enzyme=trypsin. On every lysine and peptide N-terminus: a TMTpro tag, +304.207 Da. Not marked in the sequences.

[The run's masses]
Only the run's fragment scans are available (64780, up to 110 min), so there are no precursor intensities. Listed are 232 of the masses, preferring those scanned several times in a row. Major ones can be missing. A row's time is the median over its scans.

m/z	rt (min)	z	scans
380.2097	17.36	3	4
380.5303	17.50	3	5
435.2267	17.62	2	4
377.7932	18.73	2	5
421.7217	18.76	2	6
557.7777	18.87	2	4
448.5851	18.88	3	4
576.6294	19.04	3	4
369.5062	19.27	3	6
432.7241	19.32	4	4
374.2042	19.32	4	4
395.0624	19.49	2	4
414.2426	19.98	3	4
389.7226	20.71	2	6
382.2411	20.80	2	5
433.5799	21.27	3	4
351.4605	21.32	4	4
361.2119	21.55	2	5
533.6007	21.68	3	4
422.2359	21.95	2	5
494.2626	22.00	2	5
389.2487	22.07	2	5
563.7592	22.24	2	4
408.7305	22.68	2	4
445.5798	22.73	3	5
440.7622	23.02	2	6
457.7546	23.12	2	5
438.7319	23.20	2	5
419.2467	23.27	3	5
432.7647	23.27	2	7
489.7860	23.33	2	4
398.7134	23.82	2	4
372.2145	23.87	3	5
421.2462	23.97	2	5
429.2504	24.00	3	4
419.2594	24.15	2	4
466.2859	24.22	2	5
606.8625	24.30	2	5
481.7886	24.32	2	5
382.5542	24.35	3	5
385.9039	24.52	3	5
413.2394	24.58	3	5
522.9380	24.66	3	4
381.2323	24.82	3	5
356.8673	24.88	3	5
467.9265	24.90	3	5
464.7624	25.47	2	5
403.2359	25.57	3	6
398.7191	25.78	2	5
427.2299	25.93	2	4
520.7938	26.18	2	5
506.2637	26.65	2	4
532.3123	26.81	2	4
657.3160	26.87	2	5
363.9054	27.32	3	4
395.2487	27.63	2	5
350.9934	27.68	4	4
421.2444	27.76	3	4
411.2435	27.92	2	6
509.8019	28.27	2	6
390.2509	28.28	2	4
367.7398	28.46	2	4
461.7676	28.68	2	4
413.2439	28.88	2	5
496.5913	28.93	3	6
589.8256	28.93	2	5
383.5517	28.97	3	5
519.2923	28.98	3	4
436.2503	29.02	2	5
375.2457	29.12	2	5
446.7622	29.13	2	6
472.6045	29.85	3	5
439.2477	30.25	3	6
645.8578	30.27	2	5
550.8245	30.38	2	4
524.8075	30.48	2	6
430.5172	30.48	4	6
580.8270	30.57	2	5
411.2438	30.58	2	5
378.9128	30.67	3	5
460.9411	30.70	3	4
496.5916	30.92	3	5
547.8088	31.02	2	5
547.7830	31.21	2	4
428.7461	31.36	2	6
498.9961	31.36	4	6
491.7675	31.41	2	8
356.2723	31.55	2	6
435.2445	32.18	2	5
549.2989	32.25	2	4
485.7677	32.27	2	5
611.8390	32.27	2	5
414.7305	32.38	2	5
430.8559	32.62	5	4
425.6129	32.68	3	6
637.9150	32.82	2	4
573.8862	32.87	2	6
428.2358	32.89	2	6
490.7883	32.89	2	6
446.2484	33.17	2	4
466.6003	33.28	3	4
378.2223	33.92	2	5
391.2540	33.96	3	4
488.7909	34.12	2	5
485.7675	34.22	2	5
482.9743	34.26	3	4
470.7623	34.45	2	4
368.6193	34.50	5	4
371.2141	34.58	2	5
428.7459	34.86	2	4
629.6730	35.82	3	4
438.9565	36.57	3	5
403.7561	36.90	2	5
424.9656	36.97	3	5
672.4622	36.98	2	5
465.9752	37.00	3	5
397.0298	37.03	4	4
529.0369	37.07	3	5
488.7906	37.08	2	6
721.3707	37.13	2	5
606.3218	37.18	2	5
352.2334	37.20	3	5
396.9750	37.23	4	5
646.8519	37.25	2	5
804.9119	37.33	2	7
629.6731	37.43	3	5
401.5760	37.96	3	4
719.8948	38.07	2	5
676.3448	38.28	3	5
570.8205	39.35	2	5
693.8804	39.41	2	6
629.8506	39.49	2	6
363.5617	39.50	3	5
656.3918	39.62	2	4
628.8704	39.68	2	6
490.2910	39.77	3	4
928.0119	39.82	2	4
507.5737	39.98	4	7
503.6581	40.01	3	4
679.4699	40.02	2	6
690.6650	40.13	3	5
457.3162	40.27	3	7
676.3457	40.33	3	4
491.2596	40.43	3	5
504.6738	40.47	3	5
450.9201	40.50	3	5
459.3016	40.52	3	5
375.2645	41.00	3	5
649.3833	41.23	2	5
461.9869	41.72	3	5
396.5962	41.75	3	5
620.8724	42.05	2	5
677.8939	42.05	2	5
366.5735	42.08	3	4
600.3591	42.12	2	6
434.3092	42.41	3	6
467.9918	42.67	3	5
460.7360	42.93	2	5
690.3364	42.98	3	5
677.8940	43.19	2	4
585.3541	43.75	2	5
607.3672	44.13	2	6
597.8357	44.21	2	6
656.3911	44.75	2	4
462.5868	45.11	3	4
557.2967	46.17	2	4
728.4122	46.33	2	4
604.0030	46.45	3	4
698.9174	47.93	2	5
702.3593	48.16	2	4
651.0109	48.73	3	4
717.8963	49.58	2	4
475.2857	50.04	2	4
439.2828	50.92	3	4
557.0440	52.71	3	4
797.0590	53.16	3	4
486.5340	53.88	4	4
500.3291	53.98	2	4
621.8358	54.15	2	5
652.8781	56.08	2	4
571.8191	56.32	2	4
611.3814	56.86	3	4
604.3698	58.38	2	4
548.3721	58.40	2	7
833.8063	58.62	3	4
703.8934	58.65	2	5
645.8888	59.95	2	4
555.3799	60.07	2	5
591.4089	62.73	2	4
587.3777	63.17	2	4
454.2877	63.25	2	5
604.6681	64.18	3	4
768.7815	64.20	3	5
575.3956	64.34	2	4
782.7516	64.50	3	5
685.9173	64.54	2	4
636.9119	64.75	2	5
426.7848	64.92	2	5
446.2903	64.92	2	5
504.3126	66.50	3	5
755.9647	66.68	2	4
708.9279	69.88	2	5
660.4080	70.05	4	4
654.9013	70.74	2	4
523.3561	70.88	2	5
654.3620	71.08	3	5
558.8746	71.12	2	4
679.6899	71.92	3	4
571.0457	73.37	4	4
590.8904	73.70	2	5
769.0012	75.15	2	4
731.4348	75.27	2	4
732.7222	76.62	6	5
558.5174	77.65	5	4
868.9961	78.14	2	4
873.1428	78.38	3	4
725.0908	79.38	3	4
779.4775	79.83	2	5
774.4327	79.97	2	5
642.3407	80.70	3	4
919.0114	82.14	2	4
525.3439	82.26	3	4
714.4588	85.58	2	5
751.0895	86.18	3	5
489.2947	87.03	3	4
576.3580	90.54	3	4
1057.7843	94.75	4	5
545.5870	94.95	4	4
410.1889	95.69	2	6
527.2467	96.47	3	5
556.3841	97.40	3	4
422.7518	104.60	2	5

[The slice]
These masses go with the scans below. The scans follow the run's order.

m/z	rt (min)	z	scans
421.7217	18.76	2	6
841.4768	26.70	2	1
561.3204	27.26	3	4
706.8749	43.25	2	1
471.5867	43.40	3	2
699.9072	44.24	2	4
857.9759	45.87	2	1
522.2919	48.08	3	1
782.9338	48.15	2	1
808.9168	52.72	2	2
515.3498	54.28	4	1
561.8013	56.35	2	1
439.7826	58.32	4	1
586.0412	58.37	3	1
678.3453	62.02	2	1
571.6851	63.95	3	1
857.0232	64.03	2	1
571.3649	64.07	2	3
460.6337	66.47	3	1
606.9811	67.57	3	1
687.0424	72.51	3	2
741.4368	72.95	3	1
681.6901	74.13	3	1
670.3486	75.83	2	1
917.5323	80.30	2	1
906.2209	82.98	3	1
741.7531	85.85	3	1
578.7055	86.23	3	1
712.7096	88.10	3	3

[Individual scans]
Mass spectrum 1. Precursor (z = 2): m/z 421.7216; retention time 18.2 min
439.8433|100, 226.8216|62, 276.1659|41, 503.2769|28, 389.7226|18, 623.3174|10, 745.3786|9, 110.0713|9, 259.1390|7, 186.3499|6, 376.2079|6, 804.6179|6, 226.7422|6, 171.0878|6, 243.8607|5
Candidate peptides: unknown

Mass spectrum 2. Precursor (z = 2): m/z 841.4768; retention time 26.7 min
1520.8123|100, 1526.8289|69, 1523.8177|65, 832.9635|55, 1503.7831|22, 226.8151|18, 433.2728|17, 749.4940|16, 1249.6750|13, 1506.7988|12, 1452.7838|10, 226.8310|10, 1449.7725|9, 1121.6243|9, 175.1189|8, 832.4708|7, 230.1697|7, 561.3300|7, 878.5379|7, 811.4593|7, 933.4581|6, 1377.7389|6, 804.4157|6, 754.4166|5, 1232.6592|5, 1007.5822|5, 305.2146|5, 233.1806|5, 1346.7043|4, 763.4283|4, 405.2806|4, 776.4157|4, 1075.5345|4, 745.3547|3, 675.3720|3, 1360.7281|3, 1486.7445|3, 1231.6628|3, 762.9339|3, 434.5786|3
Candidate peptides:
  QQNEEAAKR, 99%
Annotation: 175.1189 (y1), 749.4940 (y4), 878.5379 (y5), 1007.5822 (y6), 1121.6243 (y7), 1249.6750 (y8), 433.2728 (b1), 561.3300 (b2), 675.3720 (b3), 804.4157 (b4), 933.4581 (b5), 1075.5345 (b7), 754.4166 (b8 2+), 1231.6628 (y8-H2O), 1232.6592 (y8-NH3), 405.2806 (a1), 776.4157 (a4), 832.4708 (precursor-H2O 2+), 832.9635 (precursor-NH3 2+), 305.2146 (tag ion)

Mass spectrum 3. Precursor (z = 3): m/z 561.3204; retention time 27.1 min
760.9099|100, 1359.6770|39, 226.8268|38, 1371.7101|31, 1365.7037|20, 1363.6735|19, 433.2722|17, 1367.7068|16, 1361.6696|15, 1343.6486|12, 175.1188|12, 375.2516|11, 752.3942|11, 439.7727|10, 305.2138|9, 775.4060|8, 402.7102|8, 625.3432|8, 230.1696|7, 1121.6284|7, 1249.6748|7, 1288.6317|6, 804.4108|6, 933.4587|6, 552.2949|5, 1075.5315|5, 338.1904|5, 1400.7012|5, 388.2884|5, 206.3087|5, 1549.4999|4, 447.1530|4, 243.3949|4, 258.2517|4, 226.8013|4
The same neutral mass as scan 2, at another charge and at about the same time. Recurring here: scan 2's b1, b4, b5, b7, y1, y7 and y8.
Candidate peptides:
  QQNEEAAKR, 99%
Annotation: 175.1188 (y1), 375.2516 (y4 2+), 439.7727 (y5 2+), 1121.6284 (y7), 1249.6748 (y8), 625.3432 (y8 2+), 433.2722 (b1), 804.4108 (b4), 933.4587 (b5), 1075.5315 (b7), 305.2138 (tag ion)

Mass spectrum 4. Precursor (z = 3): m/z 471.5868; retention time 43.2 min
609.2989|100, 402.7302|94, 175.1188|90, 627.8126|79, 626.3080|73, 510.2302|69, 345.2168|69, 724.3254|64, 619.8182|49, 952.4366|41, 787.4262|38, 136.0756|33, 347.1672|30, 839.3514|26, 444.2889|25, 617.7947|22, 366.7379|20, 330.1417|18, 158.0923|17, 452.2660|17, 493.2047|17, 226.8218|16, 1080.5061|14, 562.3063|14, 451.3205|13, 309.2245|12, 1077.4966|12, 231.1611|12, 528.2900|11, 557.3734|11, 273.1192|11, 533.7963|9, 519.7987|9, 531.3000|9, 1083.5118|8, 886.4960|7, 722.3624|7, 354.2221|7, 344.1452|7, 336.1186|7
Candidate peptides:
  RLDDVYGDR, 99%
Annotation: 175.1188 (y1), 347.1672 (y3), 510.2302 (y4), 609.2989 (y5), 724.3254 (y6), 839.3514 (y7), 952.4366 (y8), 231.1611 (b1 2+), 345.2168 (b3 2+), 402.7302 (b4 2+), 452.2660 (b5 2+), 533.7963 (b6 2+), 562.3063 (b7 2+), 619.8182 (b8 2+), 158.0923 (y1-NH3), 273.1192 (y2-NH3), 330.1417 (y3-NH3), 493.2047 (y4-NH3), 557.3734 (b2-NH3), 787.4262 (b4-NH3), 886.4960 (b5-NH3), 336.1186 (YGD internal), 344.1452 (LDD internal), 136.0756 (imm Y)

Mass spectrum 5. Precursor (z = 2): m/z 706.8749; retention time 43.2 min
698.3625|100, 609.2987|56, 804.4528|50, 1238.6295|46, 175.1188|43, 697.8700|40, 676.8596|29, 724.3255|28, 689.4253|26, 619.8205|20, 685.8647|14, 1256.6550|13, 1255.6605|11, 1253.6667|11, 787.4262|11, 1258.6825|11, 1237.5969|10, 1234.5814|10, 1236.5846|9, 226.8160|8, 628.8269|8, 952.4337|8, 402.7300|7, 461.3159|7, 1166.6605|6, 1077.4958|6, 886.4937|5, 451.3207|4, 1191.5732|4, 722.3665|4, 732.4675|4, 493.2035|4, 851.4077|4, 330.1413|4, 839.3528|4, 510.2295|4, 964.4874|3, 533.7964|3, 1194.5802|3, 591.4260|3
Same neutral mass as scan 4, at another charge and at about the same time. The peaks in common include scan 4's b6 2+, b8 2+, y1, y4, y5, y6, y7 and y8.
Candidate peptides:
  RLDDVYGDR, 99%
Annotation: 175.1188 (y1), 510.2295 (y4), 609.2987 (y5), 724.3255 (y6), 839.3528 (y7), 952.4337 (y8), 461.3159 (b1), 689.4253 (b3), 804.4528 (b4), 402.7300 (b4 2+), 533.7964 (b6 2+), 1238.6295 (b8), 619.8205 (b8 2+), 330.1413 (y3-NH3), 493.2035 (y4-NH3), 787.4262 (b4-NH3), 886.4937 (b5-NH3), 697.8700 (precursor-H2O 2+), 698.3625 (precursor-NH3 2+)

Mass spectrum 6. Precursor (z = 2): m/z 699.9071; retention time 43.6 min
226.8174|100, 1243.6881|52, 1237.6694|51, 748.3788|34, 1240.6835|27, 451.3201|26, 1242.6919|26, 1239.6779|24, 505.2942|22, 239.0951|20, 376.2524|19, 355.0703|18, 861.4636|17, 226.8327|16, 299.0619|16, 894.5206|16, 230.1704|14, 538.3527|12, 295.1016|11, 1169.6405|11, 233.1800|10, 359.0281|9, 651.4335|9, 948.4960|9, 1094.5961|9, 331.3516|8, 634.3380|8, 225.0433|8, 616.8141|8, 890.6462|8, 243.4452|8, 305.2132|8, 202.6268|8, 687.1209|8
Candidate peptides: not identified

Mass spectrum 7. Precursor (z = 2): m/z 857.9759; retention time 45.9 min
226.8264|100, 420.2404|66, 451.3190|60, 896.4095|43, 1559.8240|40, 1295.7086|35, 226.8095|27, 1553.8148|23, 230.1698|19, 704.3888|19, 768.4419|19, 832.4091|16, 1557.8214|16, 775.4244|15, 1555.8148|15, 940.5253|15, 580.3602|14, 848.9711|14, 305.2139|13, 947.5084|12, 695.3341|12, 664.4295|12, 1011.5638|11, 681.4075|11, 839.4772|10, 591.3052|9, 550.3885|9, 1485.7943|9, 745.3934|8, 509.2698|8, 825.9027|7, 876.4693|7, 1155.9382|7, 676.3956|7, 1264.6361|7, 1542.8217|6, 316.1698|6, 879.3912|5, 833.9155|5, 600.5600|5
Candidate peptides:
  N[+0.9840]GNLATASTEK, 99%
Annotation: 451.3190 (y1), 580.3602 (y2), 681.4075 (y3), 768.4419 (y4), 839.4772 (y5), 940.5253 (y6), 1011.5638 (y7), 1295.7086 (y10), 420.2404 (b1), 591.3052 (b3), 704.3888 (b4), 775.4244 (b5), 876.4693 (b6), 947.5084 (b7), 1264.6361 (b10), 676.3956 (a4), 848.9711 (precursor-H2O 2+), 305.2139 (tag ion)

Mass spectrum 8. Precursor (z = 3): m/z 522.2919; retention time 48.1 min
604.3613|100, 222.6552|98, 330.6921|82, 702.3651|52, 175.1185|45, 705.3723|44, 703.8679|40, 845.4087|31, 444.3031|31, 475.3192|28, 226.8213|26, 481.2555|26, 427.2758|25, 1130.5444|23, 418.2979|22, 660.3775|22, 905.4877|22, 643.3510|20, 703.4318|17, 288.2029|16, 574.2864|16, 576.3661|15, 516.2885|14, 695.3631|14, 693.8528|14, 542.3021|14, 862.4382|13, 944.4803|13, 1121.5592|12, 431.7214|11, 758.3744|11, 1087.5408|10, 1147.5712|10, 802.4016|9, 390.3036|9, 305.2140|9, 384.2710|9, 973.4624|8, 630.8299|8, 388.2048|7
Candidate peptides:
  LGEVSDTDIRR, 99%
Annotation: 175.1185 (y1), 444.3031 (y3), 222.6552 (y3 2+), 660.3775 (y5), 330.6921 (y5 2+), 388.2048 (y6 2+), 862.4382 (y7), 431.7214 (y7 2+), 481.2555 (y8 2+), 1147.5712 (y10), 574.2864 (y10 2+), 418.2979 (b1), 475.3192 (b2), 604.3613 (b3), 703.4318 (b4), 905.4877 (b6), 1121.5592 (b8), 427.2758 (y3-NH3), 542.3021 (y4-NH3), 643.3510 (y5-NH3), 758.3744 (y6-NH3), 845.4087 (y7-NH3), 944.4803 (y8-NH3), 1130.5444 (y10-NH3), 390.3036 (a1), 576.3661 (a3), 516.2885 (precursor-H2O 3+), 305.2140 (tag ion)

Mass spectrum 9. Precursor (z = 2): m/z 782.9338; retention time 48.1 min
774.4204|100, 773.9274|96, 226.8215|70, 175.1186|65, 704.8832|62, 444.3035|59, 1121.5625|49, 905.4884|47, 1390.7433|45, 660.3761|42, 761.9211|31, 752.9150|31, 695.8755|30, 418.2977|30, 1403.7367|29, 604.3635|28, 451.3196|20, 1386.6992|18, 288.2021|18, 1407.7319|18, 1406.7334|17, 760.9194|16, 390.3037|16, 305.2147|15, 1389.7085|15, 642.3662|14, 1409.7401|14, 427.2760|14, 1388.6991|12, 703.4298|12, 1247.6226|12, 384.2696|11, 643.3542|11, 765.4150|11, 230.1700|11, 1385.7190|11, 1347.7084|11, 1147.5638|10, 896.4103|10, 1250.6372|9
The same neutral mass as scan 8, at another charge and at about the same time. Recurring here: that scan's b3, b4, b6, b8, y1, y3, y5 and y10.
Candidate peptides:
  LGEVSDTDIRR, 99%
Annotation: 175.1186 (y1), 444.3035 (y3), 660.3761 (y5), 1147.5638 (y10), 418.2977 (b1), 604.3635 (b3), 703.4298 (b4), 905.4884 (b6), 1121.5625 (b8), 1390.7433 (b10), 695.8755 (b10 2+), 427.2760 (y3-NH3), 642.3662 (y5-H2O), 643.3542 (y5-NH3), 390.3037 (a1), 773.9274 (precursor-H2O 2+), 774.4204 (precursor-NH3 2+), 305.2147 (tag ion)

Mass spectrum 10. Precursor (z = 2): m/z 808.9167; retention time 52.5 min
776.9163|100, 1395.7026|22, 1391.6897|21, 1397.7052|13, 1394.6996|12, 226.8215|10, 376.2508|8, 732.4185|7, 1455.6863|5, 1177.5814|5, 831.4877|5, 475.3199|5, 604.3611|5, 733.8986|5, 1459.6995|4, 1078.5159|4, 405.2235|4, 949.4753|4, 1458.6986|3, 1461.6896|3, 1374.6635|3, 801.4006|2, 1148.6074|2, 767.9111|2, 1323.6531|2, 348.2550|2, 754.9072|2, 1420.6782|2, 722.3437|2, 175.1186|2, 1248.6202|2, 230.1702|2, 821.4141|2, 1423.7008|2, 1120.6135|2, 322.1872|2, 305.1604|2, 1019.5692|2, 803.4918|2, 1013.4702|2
Candidate peptides:
  AVEQVSTEM[+15.9949]FR, 99%
Annotation: 175.1186 (y1), 322.1872 (y2), 1013.4702 (y8), 376.2508 (b1), 475.3199 (b2), 604.3611 (b3), 732.4185 (b4), 831.4877 (b5), 1019.5692 (b7), 1148.6074 (b8), 305.1604 (y2-NH3), 405.2235 (y3-CH4SO), 722.3437 (y6-CH4SO), 821.4141 (y7-CH4SO), 949.4753 (y8-CH4SO), 1078.5159 (y9-CH4SO), 1177.5814 (y10-CH4SO), 348.2550 (a1), 803.4918 (a5), 1120.6135 (a8), 776.9163 (precursor-CH4SO 2+)

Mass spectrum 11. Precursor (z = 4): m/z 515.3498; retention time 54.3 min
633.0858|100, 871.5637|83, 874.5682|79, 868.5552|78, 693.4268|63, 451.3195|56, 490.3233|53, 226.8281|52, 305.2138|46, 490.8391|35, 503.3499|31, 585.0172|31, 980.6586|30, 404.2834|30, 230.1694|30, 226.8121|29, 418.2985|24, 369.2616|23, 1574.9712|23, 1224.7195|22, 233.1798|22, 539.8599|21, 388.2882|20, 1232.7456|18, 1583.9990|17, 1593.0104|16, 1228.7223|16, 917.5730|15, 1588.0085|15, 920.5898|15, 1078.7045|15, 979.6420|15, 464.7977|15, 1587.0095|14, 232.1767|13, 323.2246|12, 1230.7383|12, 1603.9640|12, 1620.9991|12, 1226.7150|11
Candidate peptides:
  KIEVPKK, 95%
Annotation: 451.3195 (y1), 490.8391 (y3 2+), 369.2616 (b1 2+), 979.6420 (b3), 490.3233 (b3 2+), 1078.7045 (b4), 539.8599 (b4 2+), 305.2138 (tag ion)

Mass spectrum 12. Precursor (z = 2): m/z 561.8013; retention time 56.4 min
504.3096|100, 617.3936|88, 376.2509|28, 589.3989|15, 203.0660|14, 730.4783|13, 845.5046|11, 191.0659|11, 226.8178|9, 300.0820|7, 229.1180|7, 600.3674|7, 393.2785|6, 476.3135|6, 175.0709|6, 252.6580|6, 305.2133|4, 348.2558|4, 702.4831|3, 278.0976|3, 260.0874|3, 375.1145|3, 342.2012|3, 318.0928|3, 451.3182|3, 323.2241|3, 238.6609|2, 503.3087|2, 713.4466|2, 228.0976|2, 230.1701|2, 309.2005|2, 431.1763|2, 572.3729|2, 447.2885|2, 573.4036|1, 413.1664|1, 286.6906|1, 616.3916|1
Candidate peptides:
  AQLLDSDG, 99%
Annotation: 191.0659 (y2), 278.0976 (y3), 376.2509 (b1), 504.3096 (b2), 617.3936 (b3), 730.4783 (b4), 845.5046 (b5), 260.0874 (y3-H2O), 375.1145 (y4-H2O), 600.3674 (b3-NH3), 713.4466 (b4-NH3), 348.2558 (a1), 476.3135 (a2), 589.3989 (a3), 702.4831 (a4), 175.0709 (DS-CO internal), 203.0660 (DS internal), 229.1180 (LD internal), 300.0820 (DSD-H2O internal), 318.0928 (DSD internal), 342.2012 (LLD internal), 431.1763 (LDSD internal), 305.2133 (tag ion)

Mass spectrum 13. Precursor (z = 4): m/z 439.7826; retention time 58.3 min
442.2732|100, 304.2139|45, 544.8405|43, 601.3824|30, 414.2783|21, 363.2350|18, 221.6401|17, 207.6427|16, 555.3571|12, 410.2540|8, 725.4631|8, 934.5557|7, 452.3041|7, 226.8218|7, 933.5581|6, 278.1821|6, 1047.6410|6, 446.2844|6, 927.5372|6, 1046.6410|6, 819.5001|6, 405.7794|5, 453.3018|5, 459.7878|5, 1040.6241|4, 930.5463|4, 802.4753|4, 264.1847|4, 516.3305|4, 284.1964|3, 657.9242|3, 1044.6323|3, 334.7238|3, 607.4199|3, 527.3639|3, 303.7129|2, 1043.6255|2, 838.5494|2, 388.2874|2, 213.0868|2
Candidate peptides:
  HILGIVPDKR, 99%
Annotation: 607.4199 (y2), 304.2139 (y2 2+), 819.5001 (y4), 410.2540 (y4 2+), 459.7878 (y5 2+), 516.3305 (y6 2+), 544.8405 (y7 2+), 601.3824 (y8 2+), 657.9242 (y9 2+), 442.2732 (b1), 221.6401 (b1 2+), 555.3571 (b2), 278.1821 (b2 2+), 334.7238 (b3 2+), 725.4631 (b4), 363.2350 (b4 2+), 838.5494 (b5), 802.4753 (y4-NH3), 414.2783 (a1), 527.3639 (a2), 213.0868 (PD internal), 284.1964 (ILG internal)

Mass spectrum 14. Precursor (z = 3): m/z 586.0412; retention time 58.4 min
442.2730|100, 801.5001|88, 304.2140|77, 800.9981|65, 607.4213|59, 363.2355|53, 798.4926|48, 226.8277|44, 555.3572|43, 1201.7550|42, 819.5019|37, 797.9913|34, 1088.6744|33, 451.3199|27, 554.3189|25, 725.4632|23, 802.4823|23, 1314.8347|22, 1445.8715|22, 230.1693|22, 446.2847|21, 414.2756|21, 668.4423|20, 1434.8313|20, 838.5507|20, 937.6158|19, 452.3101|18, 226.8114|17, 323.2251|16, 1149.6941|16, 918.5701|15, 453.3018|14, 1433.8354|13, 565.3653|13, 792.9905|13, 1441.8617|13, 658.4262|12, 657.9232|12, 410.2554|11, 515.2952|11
The same neutral mass as scan 13, in a different charge state and at about the same time. The peaks in common include scan 13's b4, b4 2+, b5, y2, y2 2+, y4, y4 2+ and y9 2+.
Candidate peptides:
  HILGIVPDKR, 99%
Annotation: 607.4213 (y2), 304.2140 (y2 2+), 819.5019 (y4), 410.2554 (y4 2+), 918.5701 (y5), 1088.6744 (y7), 1201.7550 (y8), 1314.8347 (y9), 657.9232 (y9 2+), 442.2730 (b1), 555.3572 (b2), 668.4423 (b3), 725.4632 (b4), 363.2355 (b4 2+), 838.5507 (b5), 937.6158 (b6), 1149.6941 (b8), 802.4823 (y4-NH3), 414.2756 (a1), 658.4262 (y9 2+ isotope)

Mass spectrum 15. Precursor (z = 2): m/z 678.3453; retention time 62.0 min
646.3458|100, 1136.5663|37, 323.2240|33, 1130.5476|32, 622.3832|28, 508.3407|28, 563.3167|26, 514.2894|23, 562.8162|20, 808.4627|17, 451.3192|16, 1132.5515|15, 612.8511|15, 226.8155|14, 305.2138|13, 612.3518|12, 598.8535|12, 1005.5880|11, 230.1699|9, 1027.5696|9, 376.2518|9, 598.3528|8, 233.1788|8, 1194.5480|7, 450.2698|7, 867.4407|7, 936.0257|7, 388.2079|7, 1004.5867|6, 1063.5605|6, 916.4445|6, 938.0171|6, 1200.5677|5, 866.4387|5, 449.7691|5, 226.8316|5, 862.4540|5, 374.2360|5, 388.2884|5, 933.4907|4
Candidate peptides:
  AWWNAM[+15.9949]TR, 90%
Annotation: 376.2518 (b1), 862.4540 (b4), 933.4907 (b5), 916.4445 (y7-CH4SO), 646.3458 (precursor-CH4SO 2+), 305.2138 (tag ion)

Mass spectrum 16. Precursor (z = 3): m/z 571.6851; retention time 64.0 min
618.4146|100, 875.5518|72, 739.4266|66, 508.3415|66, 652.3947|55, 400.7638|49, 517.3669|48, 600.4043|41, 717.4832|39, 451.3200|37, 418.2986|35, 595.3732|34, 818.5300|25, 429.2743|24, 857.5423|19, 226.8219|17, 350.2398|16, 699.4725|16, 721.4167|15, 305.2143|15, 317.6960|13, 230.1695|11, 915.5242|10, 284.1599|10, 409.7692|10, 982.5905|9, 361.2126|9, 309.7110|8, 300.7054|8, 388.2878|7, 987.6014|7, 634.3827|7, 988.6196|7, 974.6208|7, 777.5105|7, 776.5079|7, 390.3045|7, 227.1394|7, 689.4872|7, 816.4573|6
Candidate peptides:
  LVTVTGVSGSGK, 99%
Annotation: 451.3200 (y1), 508.3415 (y2), 595.3732 (y3), 652.3947 (y4), 739.4266 (y5), 418.2986 (b1), 517.3669 (b2), 618.4146 (b3), 717.4832 (b4), 818.5300 (b5), 875.5518 (b6), 974.6208 (b7), 634.3827 (y4-H2O), 317.6960 (y4-H2O 2+), 721.4167 (y5-H2O), 361.2126 (y5-H2O 2+), 600.4043 (b3-H2O), 699.4725 (b4-H2O), 857.5423 (b6-H2O), 390.3045 (a1), 689.4872 (a4), 305.2143 (tag ion)

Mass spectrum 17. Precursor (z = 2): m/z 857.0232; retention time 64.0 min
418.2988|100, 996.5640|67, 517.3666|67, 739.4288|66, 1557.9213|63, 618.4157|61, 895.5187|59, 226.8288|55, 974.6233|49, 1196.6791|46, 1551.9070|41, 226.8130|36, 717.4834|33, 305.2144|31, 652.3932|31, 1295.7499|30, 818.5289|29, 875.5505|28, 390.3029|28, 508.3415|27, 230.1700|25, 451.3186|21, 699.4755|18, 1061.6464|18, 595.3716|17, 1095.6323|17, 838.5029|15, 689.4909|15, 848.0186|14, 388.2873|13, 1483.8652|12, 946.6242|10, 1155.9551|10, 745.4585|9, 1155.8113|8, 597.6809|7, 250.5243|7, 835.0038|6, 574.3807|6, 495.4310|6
Same neutral mass as scan 16, in a different charge state and at about the same time. Recurring here: scan 16's b5, b6, b7, y1, y2, y3, y4 and y5.
Candidate peptides:
  LVTVTGVSGSGK, 99%
Annotation: 451.3186 (y1), 508.3415 (y2), 595.3716 (y3), 652.3932 (y4), 739.4288 (y5), 838.5029 (y6), 895.5187 (y7), 996.5640 (y8), 1095.6323 (y9), 1196.6791 (y10), 1295.7499 (y11), 418.2988 (b1), 517.3666 (b2), 618.4157 (b3), 717.4834 (b4), 818.5289 (b5), 875.5505 (b6), 974.6233 (b7), 1061.6464 (b8), 699.4755 (b4-H2O), 390.3029 (a1), 689.4909 (a4), 946.6242 (a7), 848.0186 (precursor-H2O 2+), 305.2144 (tag ion)

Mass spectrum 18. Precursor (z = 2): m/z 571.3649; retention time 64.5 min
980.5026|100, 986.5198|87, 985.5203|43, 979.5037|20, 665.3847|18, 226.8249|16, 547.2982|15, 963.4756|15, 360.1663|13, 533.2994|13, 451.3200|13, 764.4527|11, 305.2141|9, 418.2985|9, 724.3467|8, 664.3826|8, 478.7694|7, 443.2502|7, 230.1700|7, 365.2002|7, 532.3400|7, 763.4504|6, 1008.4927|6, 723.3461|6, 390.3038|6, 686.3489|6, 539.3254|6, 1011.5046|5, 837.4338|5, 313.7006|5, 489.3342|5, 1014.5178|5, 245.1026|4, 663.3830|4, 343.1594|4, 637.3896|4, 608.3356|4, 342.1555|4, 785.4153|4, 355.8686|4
Candidate peptides: not identified

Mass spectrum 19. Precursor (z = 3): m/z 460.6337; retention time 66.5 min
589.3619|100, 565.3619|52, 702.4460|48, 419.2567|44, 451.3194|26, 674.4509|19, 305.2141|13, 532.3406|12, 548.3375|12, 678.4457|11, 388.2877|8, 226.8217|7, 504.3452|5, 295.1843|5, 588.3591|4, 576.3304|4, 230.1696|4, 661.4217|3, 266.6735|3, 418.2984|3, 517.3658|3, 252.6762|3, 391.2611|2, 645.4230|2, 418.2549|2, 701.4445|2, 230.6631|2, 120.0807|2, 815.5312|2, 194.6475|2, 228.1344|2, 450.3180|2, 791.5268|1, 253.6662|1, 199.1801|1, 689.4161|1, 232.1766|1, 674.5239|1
Candidate peptides:
  NIGLLNK, 99%
Annotation: 451.3194 (y1), 565.3619 (y2), 678.4457 (y3), 791.5268 (y4), 419.2567 (b1), 532.3406 (b2), 589.3619 (b3), 702.4460 (b4), 815.5312 (b5), 548.3375 (y2-NH3), 661.4217 (y3-NH3), 391.2611 (a1), 504.3452 (a2), 674.4509 (a4), 228.1344 (LN internal), 305.2141 (tag ion)

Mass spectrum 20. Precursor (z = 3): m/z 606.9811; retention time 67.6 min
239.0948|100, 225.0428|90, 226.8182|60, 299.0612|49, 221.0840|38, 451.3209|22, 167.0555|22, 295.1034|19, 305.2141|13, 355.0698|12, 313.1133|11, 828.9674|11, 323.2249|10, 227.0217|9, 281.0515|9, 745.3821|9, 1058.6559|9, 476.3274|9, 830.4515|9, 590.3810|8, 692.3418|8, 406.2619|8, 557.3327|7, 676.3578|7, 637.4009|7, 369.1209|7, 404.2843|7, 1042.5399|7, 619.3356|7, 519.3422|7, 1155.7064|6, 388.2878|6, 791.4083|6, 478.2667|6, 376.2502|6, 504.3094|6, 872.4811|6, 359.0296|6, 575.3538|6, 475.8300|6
Candidate peptides:
  AQDGTPDWNIIER, 45%
  AQDGTPDWNLIER, 45%
Annotation under the best match: 830.4515 (y6), 1042.5399 (y8), 376.2502 (b1), 504.3094 (b2), 619.3356 (b3), 676.3578 (b4), 305.2141 (tag ion)

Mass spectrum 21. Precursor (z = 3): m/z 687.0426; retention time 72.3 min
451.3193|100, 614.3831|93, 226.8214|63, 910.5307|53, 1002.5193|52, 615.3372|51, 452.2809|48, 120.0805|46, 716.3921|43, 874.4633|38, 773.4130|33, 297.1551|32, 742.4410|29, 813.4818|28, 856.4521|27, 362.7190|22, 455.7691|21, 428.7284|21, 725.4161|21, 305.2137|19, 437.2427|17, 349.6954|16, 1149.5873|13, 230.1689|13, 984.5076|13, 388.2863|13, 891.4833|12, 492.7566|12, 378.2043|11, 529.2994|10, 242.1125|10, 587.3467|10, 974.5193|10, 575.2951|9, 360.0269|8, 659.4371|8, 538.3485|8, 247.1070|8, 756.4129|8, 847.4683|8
Candidate peptides:
  FYTGTQFPAQYK, 99%
Annotation: 451.3193 (y1), 614.3831 (y2), 742.4410 (y3), 813.4818 (y4), 910.5307 (y5), 455.7691 (y5 2+), 529.2994 (y6 2+), 452.2809 (b1), 716.3921 (b3), 773.4130 (b4), 874.4633 (b5), 1002.5193 (b6), 1149.5873 (b7), 725.4161 (y3-NH3), 856.4521 (b5-H2O), 984.5076 (b6-H2O), 587.3467 (a2), 974.5193 (a6), 297.1551 (PAQ internal), 120.0805 (imm F), 305.2137 (tag ion)

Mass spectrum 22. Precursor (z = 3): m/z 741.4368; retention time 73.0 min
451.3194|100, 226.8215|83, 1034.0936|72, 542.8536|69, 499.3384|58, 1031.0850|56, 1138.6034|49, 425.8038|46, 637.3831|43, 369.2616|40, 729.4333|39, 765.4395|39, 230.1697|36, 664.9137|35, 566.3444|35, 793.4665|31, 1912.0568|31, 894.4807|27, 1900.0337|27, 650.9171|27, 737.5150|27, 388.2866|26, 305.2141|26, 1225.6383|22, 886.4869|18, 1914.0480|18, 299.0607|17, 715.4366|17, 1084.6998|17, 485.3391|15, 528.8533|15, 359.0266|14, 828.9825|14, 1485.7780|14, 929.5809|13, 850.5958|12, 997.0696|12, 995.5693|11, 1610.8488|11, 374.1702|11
Candidate peptides:
  KIFSPFEQADK, 99%
Annotation: 451.3194 (y1), 566.3444 (y2), 637.3831 (y3), 765.4395 (y4), 894.4807 (y5), 1138.6034 (y7), 1225.6383 (y8), 1485.7780 (y10), 737.5150 (b1), 369.2616 (b1 2+), 850.5958 (b2), 425.8038 (b2 2+), 499.3384 (b3 2+), 1084.6998 (b4), 542.8536 (b4 2+), 664.9137 (b6 2+), 729.4333 (b7 2+), 793.4665 (b8 2+), 828.9825 (b9 2+), 886.4869 (b10 2+), 374.1702 (PFE internal), 305.2141 (tag ion)

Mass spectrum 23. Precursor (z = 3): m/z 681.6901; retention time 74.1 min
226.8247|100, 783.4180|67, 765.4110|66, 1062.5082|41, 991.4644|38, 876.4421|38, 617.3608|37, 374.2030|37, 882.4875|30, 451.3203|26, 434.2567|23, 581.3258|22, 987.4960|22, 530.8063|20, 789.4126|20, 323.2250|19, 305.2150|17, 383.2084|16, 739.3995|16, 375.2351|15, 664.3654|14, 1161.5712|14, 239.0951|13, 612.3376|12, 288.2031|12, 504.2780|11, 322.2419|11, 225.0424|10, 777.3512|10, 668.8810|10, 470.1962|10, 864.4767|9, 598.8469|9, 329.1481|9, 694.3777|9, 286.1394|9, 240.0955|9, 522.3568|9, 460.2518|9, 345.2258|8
Candidate peptides:
  Q[+0.9840]FTTVVADSGDIESIR, 99%
Annotation: 288.2031 (y2), 375.2351 (y3), 504.2780 (y4), 617.3608 (y5), 789.4126 (y7), 876.4421 (y8), 991.4644 (y9), 1062.5082 (y10), 1161.5712 (y11), 434.2567 (b1), 581.3258 (b2), 783.4180 (b4), 882.4875 (b5), 664.3654 (b3-H2O), 765.4110 (b4-H2O), 864.4767 (b5-H2O), 286.1394 (VAD internal), 305.2150 (tag ion)

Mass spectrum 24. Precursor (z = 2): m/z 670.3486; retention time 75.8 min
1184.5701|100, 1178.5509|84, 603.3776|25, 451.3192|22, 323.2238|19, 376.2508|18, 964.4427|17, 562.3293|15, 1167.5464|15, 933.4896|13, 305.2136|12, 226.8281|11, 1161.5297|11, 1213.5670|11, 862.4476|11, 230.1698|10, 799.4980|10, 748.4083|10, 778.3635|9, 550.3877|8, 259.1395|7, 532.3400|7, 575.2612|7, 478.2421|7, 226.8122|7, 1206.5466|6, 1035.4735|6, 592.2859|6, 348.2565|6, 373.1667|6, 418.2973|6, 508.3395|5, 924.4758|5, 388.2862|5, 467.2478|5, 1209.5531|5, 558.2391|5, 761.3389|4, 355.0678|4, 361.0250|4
Against scan 15, this peptide measures about 15.99 Da lighter. Recurring here: that scan's b1, b4 and b5.
Candidate peptides:
  AWWNAMTR, 99%
Annotation: 478.2421 (y4), 592.2859 (y5), 778.3635 (y6), 964.4427 (y7), 376.2508 (b1), 562.3293 (b2), 748.4083 (b3), 862.4476 (b4), 933.4896 (b5), 259.1395 (y2-NH3), 575.2612 (y5-NH3), 761.3389 (y6-NH3), 348.2565 (a1), 305.2136 (tag ion)

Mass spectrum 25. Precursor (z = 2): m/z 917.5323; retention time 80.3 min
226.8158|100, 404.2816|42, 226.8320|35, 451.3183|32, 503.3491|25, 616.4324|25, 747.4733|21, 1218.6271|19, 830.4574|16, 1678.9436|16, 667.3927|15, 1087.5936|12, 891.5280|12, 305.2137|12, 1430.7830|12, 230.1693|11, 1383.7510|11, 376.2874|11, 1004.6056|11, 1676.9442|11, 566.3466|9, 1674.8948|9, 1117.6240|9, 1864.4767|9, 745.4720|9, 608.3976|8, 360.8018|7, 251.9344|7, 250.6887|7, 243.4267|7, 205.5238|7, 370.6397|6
Candidate peptides:
  VVLMSGIYTDK, 99%
Annotation: 451.3183 (y1), 566.3466 (y2), 667.3927 (y3), 830.4574 (y4), 1087.5936 (y7), 1218.6271 (y8), 1430.7830 (y10), 404.2816 (b1), 503.3491 (b2), 616.4324 (b3), 747.4733 (b4), 891.5280 (b6), 1004.6056 (b7), 1383.7510 (b10), 376.2874 (a1), 305.2137 (tag ion)

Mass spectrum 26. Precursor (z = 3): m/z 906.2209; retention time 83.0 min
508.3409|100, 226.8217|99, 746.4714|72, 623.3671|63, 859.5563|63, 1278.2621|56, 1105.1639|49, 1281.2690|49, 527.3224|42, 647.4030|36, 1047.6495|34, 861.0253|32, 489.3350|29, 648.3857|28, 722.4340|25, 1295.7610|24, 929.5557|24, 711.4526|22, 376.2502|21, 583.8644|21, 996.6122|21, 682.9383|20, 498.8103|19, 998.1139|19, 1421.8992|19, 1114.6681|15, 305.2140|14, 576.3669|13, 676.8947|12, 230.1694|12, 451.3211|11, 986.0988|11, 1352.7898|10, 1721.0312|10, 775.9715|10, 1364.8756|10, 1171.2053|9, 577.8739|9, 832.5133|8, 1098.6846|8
Candidate peptides:
  AISAVIHGLEGPIKVN[+0.9840]GK, 99%
Annotation: 451.3211 (y1), 508.3409 (y2), 623.3671 (y3), 722.4340 (y4), 577.8739 (y5 2+), 1364.8756 (y7), 682.9383 (y7 2+), 1421.8992 (y8), 711.4526 (y8 2+), 775.9715 (y9 2+), 832.5133 (y10 2+), 1721.0312 (y11), 861.0253 (y11 2+), 929.5557 (y12 2+), 986.0988 (y13 2+), 1114.6681 (y16 2+), 1171.2053 (y17 2+), 376.2502 (b1), 489.3350 (b2), 576.3669 (b3), 647.4030 (b4), 746.4714 (b5), 859.5563 (b6), 996.6122 (b7), 498.8103 (b7 2+), 527.3224 (b8 2+), 583.8644 (b9 2+), 1295.7610 (b10), 648.3857 (b10 2+), 1352.7898 (b11), 676.8947 (b11 2+), 998.1139 (b14 2+), 1047.6495 (b15 2+), 1105.1639 (b16 2+), 305.2140 (tag ion)

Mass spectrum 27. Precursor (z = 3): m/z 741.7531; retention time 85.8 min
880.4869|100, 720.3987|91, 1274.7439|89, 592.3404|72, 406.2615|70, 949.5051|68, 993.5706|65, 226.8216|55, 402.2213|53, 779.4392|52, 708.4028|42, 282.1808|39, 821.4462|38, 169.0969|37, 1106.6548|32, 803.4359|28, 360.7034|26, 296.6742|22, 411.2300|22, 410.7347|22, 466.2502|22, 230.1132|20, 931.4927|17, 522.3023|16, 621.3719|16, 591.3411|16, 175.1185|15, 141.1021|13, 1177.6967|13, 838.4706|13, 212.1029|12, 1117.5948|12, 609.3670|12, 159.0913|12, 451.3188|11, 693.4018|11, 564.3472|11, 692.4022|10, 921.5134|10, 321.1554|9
Candidate peptides:
  TWQTQPALLTASVALYR, 99%
Annotation: 175.1185 (y1), 522.3023 (y4), 621.3719 (y5), 708.4028 (y6), 779.4392 (y7), 880.4869 (y8), 993.5706 (y9), 1106.6548 (y10), 1177.6967 (y11), 1274.7439 (y12), 406.2615 (b1), 592.3404 (b2), 720.3987 (b3), 821.4462 (b4), 949.5051 (b5), 1117.5948 (b7), 321.1554 (y2-NH3), 803.4359 (b4-H2O), 931.4927 (b5-H2O), 564.3472 (a2), 692.4022 (a3), 921.5134 (a5), 141.1021 (PA-CO internal), 169.0969 (PA internal), 212.1029 (QT-H2O internal), 230.1132 (QT internal), 282.1808 (PAL internal), 159.0913 (imm W)

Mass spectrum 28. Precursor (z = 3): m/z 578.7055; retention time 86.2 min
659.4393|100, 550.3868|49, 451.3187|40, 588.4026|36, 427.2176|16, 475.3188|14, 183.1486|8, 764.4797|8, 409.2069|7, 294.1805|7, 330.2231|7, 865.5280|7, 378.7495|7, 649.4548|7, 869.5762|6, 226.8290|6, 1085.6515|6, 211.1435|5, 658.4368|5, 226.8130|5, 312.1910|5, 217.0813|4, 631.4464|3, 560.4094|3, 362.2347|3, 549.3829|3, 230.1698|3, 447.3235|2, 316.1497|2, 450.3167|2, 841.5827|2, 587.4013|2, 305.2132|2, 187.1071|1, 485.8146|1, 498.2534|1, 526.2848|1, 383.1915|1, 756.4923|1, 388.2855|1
Candidate peptides:
  GLLAPITDVVK, 99%
Annotation: 451.3187 (y1), 550.3868 (y2), 649.4548 (y3), 764.4797 (y4), 865.5280 (y5), 362.2347 (b1), 475.3188 (b2), 588.4026 (b3), 659.4393 (b4), 756.4923 (b5), 869.5762 (b6), 1085.6515 (b8), 631.4464 (y3-H2O), 447.3235 (a2), 560.4094 (a3), 841.5827 (a6), 183.1486 (PI-CO internal), 211.1435 (PI internal), 217.0813 (TD internal), 294.1805 (PIT-H2O internal), 312.1910 (PIT internal), 316.1497 (TDV internal), 427.2176 (PITD internal), 526.2848 (PITDV internal), 305.2132 (tag ion)

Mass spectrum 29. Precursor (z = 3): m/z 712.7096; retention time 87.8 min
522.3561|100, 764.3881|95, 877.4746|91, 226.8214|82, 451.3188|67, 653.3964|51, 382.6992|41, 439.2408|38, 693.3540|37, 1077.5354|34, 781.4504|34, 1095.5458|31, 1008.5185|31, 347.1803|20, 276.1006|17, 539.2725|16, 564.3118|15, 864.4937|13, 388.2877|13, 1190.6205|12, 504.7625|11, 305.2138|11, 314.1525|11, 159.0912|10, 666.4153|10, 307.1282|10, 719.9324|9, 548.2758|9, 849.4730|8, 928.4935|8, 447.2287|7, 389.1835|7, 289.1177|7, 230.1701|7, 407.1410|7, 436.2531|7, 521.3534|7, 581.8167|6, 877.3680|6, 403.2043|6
Candidate peptides:
  MQEALMSLM[+15.9949]QMAK, 99%
Annotation: 451.3188 (y1), 522.3561 (y2), 653.3964 (y3), 781.4504 (y4), 928.4935 (y5), 436.2531 (b1), 564.3118 (b2), 693.3540 (b3), 764.3881 (b4), 877.4746 (b5), 1008.5185 (b6), 1095.5458 (b7), 864.4937 (y5-CH4SO), 1077.5354 (b7-H2O), 1190.6205 (b8-H2O), 276.1006 (M[+15.9949]Q internal), 389.1835 (LM[+15.9949]Q internal), 407.1410 (M[+15.9949]QM internal), 305.2138 (tag ion)

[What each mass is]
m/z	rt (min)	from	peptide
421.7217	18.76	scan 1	unknown
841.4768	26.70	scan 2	QQNEEAAKR
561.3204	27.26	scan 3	QQNEEAAKR
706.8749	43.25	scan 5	RLDDVYGDR
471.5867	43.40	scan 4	RLDDVYGDR
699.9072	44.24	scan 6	unknown
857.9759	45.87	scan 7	N[+0.9840]GNLATASTEK
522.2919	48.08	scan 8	LGEVSDTDIRR
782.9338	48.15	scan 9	LGEVSDTDIRR
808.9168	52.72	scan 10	AVEQVSTEM[+15.9949]FR
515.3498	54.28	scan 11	KIEVPKK
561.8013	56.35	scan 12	AQLLDSDG
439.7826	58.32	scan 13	HILGIVPDKR
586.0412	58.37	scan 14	HILGIVPDKR
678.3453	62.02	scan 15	AWWNAM[+15.9949]TR
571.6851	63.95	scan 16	LVTVTGVSGSGK
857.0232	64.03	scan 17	LVTVTGVSGSGK
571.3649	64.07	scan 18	unknown
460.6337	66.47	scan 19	NIGLLNK
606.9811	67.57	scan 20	AQDGTPDWNIIER (I or L uncertain)
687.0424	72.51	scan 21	FYTGTQFPAQYK
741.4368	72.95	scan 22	KIFSPFEQADK
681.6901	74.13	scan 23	Q[+0.9840]FTTVVADSGDIESIR
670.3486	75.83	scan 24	AWWNAMTR
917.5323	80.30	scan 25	VVLMSGIYTDK
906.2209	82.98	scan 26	AISAVIHGLEGPIKVN[+0.9840]GK
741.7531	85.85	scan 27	TWQTQPALLTASVALYR
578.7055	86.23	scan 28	GLLAPITDVVK
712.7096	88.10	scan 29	MQEALMSLM[+15.9949]QMAK